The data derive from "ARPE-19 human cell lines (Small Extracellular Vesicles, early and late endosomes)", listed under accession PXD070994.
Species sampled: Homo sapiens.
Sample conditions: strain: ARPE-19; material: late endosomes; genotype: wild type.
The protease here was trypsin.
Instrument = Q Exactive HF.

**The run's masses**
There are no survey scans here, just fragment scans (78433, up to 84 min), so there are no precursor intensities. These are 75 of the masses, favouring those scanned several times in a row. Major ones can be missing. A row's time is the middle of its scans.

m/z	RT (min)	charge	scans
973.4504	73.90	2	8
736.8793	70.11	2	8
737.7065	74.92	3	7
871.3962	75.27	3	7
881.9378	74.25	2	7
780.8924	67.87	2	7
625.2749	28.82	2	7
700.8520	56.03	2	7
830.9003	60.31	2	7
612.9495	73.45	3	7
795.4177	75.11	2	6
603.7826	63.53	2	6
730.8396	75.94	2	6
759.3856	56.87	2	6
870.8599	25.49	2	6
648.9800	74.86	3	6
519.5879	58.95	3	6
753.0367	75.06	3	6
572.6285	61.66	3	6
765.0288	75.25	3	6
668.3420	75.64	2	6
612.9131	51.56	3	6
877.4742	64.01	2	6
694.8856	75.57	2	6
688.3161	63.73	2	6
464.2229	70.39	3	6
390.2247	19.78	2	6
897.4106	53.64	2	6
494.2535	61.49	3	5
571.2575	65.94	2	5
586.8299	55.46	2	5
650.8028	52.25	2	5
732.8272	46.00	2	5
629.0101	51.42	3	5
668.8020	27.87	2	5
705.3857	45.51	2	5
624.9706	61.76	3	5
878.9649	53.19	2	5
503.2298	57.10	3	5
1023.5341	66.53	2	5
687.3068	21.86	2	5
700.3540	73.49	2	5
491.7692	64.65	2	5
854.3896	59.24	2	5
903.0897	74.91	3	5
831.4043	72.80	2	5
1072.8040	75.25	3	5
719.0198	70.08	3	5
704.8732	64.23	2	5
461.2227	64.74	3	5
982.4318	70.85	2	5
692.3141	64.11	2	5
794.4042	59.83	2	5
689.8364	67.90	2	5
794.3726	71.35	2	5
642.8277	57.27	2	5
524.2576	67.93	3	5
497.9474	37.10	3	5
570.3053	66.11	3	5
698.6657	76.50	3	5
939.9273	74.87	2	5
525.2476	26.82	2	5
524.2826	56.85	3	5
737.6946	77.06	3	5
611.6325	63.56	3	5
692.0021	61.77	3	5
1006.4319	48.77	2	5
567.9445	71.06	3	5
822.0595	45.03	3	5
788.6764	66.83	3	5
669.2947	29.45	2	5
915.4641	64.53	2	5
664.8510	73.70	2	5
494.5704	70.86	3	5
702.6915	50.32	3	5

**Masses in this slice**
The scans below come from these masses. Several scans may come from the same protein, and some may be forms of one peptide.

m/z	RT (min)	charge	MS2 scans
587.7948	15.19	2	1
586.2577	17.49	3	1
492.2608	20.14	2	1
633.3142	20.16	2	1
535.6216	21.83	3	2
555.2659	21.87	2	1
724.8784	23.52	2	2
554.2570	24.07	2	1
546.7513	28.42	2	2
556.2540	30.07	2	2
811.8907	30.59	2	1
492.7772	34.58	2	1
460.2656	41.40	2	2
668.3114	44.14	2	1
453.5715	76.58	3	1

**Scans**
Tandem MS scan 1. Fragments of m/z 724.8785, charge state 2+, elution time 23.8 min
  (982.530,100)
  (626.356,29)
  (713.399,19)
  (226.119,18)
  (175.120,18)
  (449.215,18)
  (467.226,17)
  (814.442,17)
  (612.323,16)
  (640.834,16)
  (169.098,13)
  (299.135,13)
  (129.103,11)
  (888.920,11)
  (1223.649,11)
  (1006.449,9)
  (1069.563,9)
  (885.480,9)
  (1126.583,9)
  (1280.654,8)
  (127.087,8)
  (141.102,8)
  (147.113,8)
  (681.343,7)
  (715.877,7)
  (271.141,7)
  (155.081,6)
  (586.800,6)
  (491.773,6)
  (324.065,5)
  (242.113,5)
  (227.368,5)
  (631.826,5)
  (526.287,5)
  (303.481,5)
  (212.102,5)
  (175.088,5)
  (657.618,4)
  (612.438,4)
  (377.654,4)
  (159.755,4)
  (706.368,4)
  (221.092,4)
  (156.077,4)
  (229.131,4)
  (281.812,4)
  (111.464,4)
Potential peptides:
- PAGPGSPATSPPASVR: confident
Fragment annotation: 982.530: y10; 626.356: y6; 713.399: y7; 226.119: b3; 175.120: y1; 449.215: b6-H2O; 467.226: b6; 814.442: y8; 612.323: y13²⁺; 640.834: y14²⁺; 169.098: b2; 299.135: internal-GPGS; 1223.649: y13; 1069.563: y11; 885.480: y9; 1126.583: y12; 1280.654: y14; 127.087: internal-GP-CO; 141.102: a2; 715.877: prec-H2O²⁺; 155.081: internal-GP; 491.773: y10²⁺; 242.113: internal-PGS; 631.826: y14-H2O²⁺; 526.287: y11-H2O²⁺; 212.102: internal-GPG

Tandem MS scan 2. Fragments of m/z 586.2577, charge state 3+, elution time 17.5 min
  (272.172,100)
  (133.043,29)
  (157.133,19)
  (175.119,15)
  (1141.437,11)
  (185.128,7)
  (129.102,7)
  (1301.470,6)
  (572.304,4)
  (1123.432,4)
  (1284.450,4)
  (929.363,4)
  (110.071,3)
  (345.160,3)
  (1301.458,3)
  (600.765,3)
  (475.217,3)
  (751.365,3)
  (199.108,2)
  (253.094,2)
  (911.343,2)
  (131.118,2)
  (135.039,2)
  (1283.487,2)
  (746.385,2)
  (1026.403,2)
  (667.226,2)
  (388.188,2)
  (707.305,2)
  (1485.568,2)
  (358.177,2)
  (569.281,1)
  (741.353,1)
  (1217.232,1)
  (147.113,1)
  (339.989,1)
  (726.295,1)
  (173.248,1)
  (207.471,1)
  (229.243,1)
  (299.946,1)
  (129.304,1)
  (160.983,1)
Potential peptides:
- ALC[Carbamidomethyl]PDHDSDSSGKDPR: fairly confident
Fragment annotation: 272.172: y2; 133.043: C(cam) immonium; 157.133: a2; 175.119: y1; 185.128: b2; 572.304: y5; 110.071: H immonium; 345.160: b3; 600.765: y11²⁺; 253.094: internal-DH; 746.385: y7; 1485.568: b14

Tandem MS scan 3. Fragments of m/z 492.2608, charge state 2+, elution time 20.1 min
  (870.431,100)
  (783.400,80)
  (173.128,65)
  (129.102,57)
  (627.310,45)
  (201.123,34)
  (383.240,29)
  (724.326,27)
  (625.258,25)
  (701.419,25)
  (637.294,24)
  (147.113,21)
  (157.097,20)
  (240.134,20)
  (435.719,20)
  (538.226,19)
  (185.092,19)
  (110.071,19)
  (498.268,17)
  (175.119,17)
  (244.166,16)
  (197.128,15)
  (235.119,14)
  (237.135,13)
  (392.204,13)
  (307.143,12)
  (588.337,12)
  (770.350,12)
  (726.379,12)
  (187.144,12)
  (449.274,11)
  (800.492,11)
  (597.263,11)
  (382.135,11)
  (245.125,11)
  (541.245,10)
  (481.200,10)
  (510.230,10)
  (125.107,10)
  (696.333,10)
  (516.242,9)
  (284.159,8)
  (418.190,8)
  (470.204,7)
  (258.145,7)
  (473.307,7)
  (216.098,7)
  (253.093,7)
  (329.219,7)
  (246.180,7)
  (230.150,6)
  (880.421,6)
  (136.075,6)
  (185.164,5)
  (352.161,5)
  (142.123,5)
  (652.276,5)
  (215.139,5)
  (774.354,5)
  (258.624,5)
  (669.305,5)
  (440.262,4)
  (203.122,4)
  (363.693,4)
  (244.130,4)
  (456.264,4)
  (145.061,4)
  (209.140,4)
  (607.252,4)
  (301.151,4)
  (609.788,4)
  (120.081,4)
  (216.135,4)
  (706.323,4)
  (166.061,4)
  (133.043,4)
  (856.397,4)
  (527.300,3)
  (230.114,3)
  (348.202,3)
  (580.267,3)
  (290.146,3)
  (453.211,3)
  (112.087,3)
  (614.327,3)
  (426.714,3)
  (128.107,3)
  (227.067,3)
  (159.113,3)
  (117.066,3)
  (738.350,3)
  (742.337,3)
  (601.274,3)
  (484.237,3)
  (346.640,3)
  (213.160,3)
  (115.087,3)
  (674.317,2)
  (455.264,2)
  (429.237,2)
Potential peptides:
- LSGVEDHVK: confident
Fragment annotation: 870.431: y8; 783.400: y7; 173.128: a2; 129.102: y1-H2O; 627.310: y5; 201.123: b2; 383.240: y3; 147.113: y1; 157.097: internal-GV; 240.134: b3-H2O; 435.719: y8²⁺; 110.071: H immonium; 498.268: y4; 237.135: internal-HV; 392.204: y7²⁺; 726.379: y6; 382.135: internal-EDH; 258.145: b3; 253.093: internal-DH; 246.180: y2; 230.150: a3; 352.161: internal-DHV; 363.693: y6²⁺; 244.130: internal-SGV; 145.061: internal-SG; 209.140: internal-HV-CO; 426.714: y8-H2O²⁺; 117.066: internal-SG-CO
Likely also present: SPVLDTKPK [z=2] - 185.092: b2; 244.166: y2; 284.159: b3; 473.307: y4; 588.337: y5; 701.419: y6; 800.492: y7

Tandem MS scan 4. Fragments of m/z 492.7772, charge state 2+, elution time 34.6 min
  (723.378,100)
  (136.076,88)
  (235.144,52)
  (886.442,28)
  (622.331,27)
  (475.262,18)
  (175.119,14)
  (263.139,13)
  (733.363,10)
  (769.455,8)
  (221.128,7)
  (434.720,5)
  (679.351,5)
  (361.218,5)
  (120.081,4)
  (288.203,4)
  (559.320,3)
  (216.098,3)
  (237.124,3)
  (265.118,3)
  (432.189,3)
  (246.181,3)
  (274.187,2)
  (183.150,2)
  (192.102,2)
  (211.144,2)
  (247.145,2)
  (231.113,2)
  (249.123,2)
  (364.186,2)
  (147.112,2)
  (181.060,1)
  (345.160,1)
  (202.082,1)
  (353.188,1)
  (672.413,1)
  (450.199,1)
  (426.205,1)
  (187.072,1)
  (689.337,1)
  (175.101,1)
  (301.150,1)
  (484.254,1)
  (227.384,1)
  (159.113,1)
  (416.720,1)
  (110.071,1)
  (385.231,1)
Potential peptides:
- SQPLVGDLR: fairly confident
Fragment annotation: 175.119: y1; 769.455: y7; 288.203: y2; 559.320: y5; 216.098: b2; 385.231: y7²⁺

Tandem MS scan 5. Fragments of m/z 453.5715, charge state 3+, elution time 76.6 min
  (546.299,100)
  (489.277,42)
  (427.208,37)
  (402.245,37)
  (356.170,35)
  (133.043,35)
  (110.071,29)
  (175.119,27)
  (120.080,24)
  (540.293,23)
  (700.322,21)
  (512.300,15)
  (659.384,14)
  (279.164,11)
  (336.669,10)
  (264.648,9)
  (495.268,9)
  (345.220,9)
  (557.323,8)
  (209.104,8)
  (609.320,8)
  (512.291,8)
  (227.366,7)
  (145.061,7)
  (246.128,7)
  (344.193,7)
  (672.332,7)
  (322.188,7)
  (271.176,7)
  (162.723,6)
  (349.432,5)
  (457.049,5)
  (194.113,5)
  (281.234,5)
Potential peptides:
- AFHALC[Carbamidomethyl]LGSGGLR: confident
Fragment annotation: 546.299: y6; 489.277: y5; 427.208: b4; 402.245: y4; 356.170: b3; 133.043: C(cam) immonium; 110.071: H immonium; 175.119: y1; 120.080: F immonium; 540.293: b5; 700.322: b6; 512.300: a5; 659.384: y7; 264.648: y6-H2O²⁺; 345.220: y3; 209.104: internal-HA; 145.061: internal-GS; 672.332: a6; 322.188: internal-HAL; 271.176: y2-NH3

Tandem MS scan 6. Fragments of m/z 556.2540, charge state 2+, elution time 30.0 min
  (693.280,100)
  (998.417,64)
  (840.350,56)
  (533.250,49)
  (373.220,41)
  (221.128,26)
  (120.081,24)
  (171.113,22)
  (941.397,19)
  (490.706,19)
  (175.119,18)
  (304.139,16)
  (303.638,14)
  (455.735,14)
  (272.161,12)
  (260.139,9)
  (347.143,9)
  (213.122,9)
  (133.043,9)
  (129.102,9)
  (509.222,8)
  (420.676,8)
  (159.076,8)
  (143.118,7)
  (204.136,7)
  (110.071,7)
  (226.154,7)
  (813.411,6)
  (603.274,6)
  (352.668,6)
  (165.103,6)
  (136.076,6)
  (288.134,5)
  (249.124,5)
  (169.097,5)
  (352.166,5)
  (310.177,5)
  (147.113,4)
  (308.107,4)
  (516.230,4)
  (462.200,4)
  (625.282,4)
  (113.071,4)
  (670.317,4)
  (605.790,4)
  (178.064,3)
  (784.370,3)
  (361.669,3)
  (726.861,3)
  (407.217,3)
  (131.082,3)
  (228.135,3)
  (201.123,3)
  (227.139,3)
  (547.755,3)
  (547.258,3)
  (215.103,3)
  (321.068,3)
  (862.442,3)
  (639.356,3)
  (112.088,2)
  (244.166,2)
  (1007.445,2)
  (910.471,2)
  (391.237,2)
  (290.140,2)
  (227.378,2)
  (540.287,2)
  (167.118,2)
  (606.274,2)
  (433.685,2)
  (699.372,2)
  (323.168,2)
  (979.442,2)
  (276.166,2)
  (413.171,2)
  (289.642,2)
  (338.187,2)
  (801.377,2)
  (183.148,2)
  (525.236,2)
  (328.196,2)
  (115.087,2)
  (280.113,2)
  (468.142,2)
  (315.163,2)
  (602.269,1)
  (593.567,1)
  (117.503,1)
Potential peptides:
- LGTFC[Carbamidomethyl]C[Carbamidomethyl]PTR: confident
Fragment annotation: 693.280: y5; 998.417: y8; 840.350: y6; 533.250: y4; 373.220: y3; 221.128: internal-TF-CO; 120.081: F immonium; 171.113: b2; 941.397: y7; 490.706: y8-H2O²⁺; 175.119: y1; 272.161: b3; 347.143: y5²⁺; 133.043: C(cam) immonium; 420.676: y6²⁺; 159.076: internal-GT; 143.118: a2; 249.124: internal-TF; 308.107: internal-FC[Carbamidomethyl]; 462.200: y7-H2O²⁺; 131.082: internal-GT-CO; 321.068: internal-C[Carbamidomethyl]C[Carbamidomethyl]; 112.088: R-NH3 immonium; 244.166: a3; 276.166: y2; 280.113: internal-FC[Carbamidomethyl]-CO

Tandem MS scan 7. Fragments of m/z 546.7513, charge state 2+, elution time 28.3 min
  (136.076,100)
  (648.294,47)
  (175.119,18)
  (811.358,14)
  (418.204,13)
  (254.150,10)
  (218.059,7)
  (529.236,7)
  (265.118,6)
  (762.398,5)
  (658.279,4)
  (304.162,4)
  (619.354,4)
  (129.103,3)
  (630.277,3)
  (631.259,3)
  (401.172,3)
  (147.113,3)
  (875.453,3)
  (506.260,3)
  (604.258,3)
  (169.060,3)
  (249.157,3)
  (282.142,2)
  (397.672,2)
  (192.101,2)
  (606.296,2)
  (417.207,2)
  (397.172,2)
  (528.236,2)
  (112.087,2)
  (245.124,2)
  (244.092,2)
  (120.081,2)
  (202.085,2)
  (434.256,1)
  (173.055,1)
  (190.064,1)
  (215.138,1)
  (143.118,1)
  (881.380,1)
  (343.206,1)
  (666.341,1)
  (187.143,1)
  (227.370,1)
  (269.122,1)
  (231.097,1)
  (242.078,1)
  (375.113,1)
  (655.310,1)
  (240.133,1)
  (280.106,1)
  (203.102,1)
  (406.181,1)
Potential peptides:
- [Gln->pyro-Glu]-QGIYTENER: confident
Fragment annotation: 136.076: Y immonium; 648.294: y5; 175.119: y1; 811.358: y6; 418.204: y3; 254.150: a3; 529.236: y4-H2O; 265.118: b3-NH3; 304.162: y2; 630.277: y5-H2O; 401.172: y3-NH3; 169.060: b2; 282.142: b3; 397.672: y6-NH3²⁺; 397.172: y6-H2O²⁺; 112.087: R-NH3 immonium; 244.092: internal-EN; 231.097: internal-TE; 203.102: internal-TE-CO; 406.181: y6²⁺

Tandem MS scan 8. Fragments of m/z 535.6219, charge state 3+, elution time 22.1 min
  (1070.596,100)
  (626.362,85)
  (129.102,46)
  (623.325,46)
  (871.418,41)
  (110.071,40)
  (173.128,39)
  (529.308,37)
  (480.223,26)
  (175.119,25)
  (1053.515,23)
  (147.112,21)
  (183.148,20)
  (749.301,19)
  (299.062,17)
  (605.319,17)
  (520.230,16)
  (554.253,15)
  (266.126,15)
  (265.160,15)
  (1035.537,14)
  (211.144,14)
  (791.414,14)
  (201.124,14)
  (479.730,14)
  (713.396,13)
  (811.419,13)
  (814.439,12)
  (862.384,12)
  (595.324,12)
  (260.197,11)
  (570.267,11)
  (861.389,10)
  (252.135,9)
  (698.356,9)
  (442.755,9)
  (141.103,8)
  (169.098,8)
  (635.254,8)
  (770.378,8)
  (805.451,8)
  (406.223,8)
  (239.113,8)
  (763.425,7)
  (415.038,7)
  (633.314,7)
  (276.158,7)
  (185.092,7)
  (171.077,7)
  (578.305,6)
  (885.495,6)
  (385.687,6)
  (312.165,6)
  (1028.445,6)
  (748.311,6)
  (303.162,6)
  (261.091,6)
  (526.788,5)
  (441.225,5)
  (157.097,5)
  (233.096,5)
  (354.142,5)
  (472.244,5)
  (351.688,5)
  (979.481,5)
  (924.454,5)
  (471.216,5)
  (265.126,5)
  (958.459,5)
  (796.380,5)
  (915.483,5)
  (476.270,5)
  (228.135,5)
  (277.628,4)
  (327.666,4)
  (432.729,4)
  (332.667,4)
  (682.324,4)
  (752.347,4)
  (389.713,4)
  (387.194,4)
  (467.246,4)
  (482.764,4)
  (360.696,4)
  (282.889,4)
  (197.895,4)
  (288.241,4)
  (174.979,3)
Relative to scan 1, the neutral mass is about 156.10 Da heavier. The peaks in common include scan 1's y1, y6, y7, y8 and y9. Moved by the same mass: scan 1's b6 to 623.325 (b7 here).
Potential peptides:
- RPAGPGSPATSPPASVR: fairly confident
Fragment annotation: 626.362: y6; 623.325: b7; 529.308: y5; 175.119: y1; 605.319: b7-H2O; 265.160: y5²⁺; 791.414: b9; 713.396: y7; 814.439: y8; 763.425: a9; 578.305: b13-H2O²⁺; 885.495: y9; 312.165: b7²⁺; 303.162: b7-H2O²⁺; 351.688: b8-H2O²⁺; 979.481: b11; 482.764: y10-H2O²⁺; 360.696: b8²⁺

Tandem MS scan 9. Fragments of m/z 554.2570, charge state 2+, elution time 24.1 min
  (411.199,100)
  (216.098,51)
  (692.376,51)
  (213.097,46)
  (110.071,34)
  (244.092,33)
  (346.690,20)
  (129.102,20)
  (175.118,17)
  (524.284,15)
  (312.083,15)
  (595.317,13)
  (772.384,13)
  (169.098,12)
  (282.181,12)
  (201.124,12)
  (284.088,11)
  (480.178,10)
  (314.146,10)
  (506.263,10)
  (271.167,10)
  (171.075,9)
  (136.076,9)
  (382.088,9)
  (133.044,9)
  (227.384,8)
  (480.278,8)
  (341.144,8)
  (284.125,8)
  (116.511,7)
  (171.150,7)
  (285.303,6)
Potential peptides:
- NEGDPALPTHG: confident
Fragment annotation: 411.199: y4; 216.098: a2; 692.376: y7; 213.097: y2; 110.071: H immonium; 244.092: b2; 346.690: y7²⁺; 524.284: y5; 595.317: y6; 169.098: internal-PA; 282.181: internal-PAL; 284.088: b3-NH3; 314.146: y3; 480.278: internal-PALPT; 341.144: internal-GDPA; 284.125: internal-DPA

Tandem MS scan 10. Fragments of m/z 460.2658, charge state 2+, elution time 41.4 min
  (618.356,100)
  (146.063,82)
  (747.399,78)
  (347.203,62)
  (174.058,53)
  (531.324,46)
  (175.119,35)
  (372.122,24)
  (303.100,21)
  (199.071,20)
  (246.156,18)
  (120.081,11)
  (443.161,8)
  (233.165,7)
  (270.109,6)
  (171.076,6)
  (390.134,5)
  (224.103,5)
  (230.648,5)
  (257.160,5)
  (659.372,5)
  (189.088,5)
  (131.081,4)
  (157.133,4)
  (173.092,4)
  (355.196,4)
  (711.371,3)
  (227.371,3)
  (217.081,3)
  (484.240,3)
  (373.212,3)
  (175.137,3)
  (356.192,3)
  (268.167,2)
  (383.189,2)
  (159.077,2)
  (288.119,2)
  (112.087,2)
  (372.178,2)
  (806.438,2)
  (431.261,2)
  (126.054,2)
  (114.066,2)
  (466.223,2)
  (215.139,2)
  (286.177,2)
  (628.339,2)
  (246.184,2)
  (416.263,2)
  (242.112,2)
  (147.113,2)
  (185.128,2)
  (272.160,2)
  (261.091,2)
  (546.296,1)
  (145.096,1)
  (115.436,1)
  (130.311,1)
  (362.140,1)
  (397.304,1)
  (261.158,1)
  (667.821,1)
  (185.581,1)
Potential peptides:
- IFLDANVK: fairly confident
Fragment annotation: 120.081: F immonium; 233.165: a2; 659.372: y6; 806.438: y7; 431.261: y4; 246.184: y2; 147.113: y1; 546.296: y5; 261.158: b2

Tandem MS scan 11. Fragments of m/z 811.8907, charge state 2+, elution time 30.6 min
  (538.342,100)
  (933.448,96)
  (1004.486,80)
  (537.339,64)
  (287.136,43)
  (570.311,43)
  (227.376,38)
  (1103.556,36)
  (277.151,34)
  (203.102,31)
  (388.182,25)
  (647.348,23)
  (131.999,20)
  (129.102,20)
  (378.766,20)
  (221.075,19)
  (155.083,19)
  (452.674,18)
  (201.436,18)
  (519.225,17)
Potential peptides:
- TTGQMVAPSLNC[Carbamidomethyl]SQK via the M+1 peak: fairly confident
Fragment annotation: 933.448: y8; 1004.486: y9; 287.136: internal-TGQ; 1103.556: y10; 203.102: b2; 388.182: b4; 129.102: y1-H2O; 519.225: b5

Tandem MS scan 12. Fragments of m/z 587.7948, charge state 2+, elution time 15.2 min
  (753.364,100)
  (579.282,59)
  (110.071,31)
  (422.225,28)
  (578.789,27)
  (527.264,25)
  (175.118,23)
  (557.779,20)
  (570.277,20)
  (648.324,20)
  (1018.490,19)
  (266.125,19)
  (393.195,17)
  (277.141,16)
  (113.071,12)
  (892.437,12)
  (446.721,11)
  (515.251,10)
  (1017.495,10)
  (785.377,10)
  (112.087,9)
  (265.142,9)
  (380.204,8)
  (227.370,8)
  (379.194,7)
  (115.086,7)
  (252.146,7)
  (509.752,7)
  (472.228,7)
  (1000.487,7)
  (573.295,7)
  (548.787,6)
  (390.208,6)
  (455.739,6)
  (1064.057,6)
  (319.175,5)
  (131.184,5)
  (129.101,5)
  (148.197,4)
Potential peptides:
- GAHRPEHASGR: confident
Fragment annotation: 753.364: y7; 579.282: prec-NH3²⁺; 110.071: H immonium; 422.225: b4; 578.789: prec-H2O²⁺; 527.264: y5; 175.118: y1; 648.324: b6; 266.125: b3; 393.195: b7²⁺; 892.437: y8-NH3; 446.721: y8-NH3²⁺; 515.251: y9-NH3²⁺; 785.377: b7; 112.087: R-NH3 immonium; 472.228: b9²⁺; 1000.487: b10; 390.208: y4; 319.175: y3

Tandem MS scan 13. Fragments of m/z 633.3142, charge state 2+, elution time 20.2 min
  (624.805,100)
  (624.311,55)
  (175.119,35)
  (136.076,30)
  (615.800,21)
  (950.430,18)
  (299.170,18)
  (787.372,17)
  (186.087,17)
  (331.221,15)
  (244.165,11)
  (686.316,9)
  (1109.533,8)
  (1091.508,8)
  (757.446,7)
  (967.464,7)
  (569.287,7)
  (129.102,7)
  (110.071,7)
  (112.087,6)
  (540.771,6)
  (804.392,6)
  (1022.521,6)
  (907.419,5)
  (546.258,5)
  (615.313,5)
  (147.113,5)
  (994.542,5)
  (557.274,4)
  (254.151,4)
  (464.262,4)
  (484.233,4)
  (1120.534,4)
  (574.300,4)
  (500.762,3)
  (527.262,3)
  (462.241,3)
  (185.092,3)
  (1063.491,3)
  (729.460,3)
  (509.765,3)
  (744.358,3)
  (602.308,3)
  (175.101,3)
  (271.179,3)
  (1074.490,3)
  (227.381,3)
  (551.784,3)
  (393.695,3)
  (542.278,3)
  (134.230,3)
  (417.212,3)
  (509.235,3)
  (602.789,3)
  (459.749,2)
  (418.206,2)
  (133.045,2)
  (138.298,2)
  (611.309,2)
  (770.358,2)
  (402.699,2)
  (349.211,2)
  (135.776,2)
Potential peptides:
- QGIYTENERR: confident
Fragment annotation: 624.805: prec-NH3²⁺; 624.311: prec-H2O²⁺; 175.119: y1; 136.076: Y immonium; 950.430: y7-NH3; 299.170: b3; 787.372: y6-NH3; 186.087: b2; 331.221: y2; 686.316: y5-NH3; 1091.508: b9; 967.464: y7; 569.287: y9²⁺; 112.087: R-NH3 immonium; 540.771: y8²⁺; 804.392: y6; 546.258: b9²⁺; 557.274: y4-NH3; 484.233: y7²⁺; 1120.534: y9-NH3; 574.300: y4; 462.241: b4; 271.179: a3; 1074.490: b9-NH3; 393.695: y6-H2O²⁺; 402.699: y6²⁺

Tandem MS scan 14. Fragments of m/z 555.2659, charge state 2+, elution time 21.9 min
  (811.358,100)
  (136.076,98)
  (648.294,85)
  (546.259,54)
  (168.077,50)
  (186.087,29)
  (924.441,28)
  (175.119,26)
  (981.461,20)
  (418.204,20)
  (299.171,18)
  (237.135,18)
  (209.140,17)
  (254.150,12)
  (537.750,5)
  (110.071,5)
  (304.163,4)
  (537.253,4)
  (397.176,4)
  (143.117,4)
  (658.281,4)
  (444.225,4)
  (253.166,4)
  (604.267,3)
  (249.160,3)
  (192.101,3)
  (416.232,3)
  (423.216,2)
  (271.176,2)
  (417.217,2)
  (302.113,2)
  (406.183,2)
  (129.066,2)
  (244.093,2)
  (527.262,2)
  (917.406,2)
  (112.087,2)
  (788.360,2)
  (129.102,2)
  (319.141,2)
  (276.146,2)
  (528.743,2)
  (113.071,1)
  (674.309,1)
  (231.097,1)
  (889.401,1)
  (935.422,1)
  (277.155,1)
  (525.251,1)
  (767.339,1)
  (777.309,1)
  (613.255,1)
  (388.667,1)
Against scan 7, this peptide measures about 17.03 Da heavier. Recurring here: that scan's y1, y2, y3, y5, y6 and y6²⁺. Moved by the same mass: scan 7's b2 to 186.087, b3 to 299.171.
Potential peptides:
- QGIYTENER: confident
Fragment annotation: 811.358: y6; 136.076: Y immonium; 648.294: y5; 546.259: prec-H2O²⁺; 168.077: b2-H2O; 186.087: b2; 924.441: y7; 175.119: y1; 981.461: y8; 418.204: y3; 299.171: b3; 304.163: y2; 397.176: y6-H2O²⁺; 444.225: b4-H2O; 249.160: internal-IY-CO; 271.176: a3; 406.183: y6²⁺; 244.093: internal-EN; 917.406: b8-H2O; 112.087: R-NH3 immonium; 788.360: b7-H2O; 674.309: b6-H2O; 231.097: internal-TE; 277.155: internal-IY

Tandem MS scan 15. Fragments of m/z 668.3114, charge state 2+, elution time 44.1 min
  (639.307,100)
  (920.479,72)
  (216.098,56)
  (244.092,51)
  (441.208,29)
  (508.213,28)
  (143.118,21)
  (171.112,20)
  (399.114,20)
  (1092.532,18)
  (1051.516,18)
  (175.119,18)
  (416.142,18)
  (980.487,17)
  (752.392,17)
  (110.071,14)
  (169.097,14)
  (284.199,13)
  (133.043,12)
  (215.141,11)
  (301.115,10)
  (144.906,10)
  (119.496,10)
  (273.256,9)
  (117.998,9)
Relative to scan 9, the neutral mass is about 228.11 Da heavier. Shared peaks include that scan's b2. Moved by the same mass: scan 9's y2 to 441.208 (y4 here), y4 to 639.307 (y6 here), y5 to 752.392 (y7 here), y7 to 920.479 (y9 here).
Potential peptides:
- NEGDPALPTHGDL: confident
Fragment annotation: 639.307: y6; 920.479: y9; 216.098: a2; 244.092: b2; 441.208: y4; 508.213: internal-PTHGD; 399.114: b4-NH3; 1092.532: y11; 416.142: b4; 752.392: y7; 110.071: H immonium; 169.097: internal-PA; 301.115: b3

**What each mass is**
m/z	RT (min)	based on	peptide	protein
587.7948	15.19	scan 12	GAHRPEHASGR	SLC39A6
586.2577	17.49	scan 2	ALC[Carbamidomethyl]PDHDSDSSGKDPR	SLC39A6
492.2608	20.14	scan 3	LSGVEDHVK	SLC12A2
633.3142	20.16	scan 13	QGIYTENERR	GPR143
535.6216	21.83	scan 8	RPAGPGSPATSPPASVR	GPR143
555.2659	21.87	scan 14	QGIYTENER	GPR143
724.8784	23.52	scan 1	PAGPGSPATSPPASVR	GPR143
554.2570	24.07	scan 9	NEGDPALPTHG	GPR143
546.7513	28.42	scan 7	[Gln->pyro-Glu]-QGIYTENER	GPR143
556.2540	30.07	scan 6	LGTFC[Carbamidomethyl]C[Carbamidomethyl]PTR	GPR143
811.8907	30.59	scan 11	TTGQMVAPSLNC[Carbamidomethyl]SQK via the M+1 peak	HPS1
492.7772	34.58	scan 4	SQPLVGDLR	HPS1
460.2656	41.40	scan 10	IFLDANVK	HPS1
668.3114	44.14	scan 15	NEGDPALPTHGDL	GPR143
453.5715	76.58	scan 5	AFHALC[Carbamidomethyl]LGSGGLR	GPR143

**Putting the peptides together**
- Scans 1, 5, 6, 7, 8, 9, 13, 14 and 15: 8 peptides of G-protein coupled receptor 143 (GPR143, P51810). These scans cover residues 6-14, 28-40, 53-69, 228-237 and 392-404 of its 404 residues.
- Scans 2 and 12: 2 peptides of Zinc transporter ZIP6 (SLC39A6, Q13433). These scans cover residues 144-159 and 165-175 of its 755 residues.
- Scans 4, 10 and 11: 3 peptides of BLOC-3 complex member HPS1 (HPS1, Q92902). These scans cover residues 351-358, 421-429 and 550-564 of its 700 residues.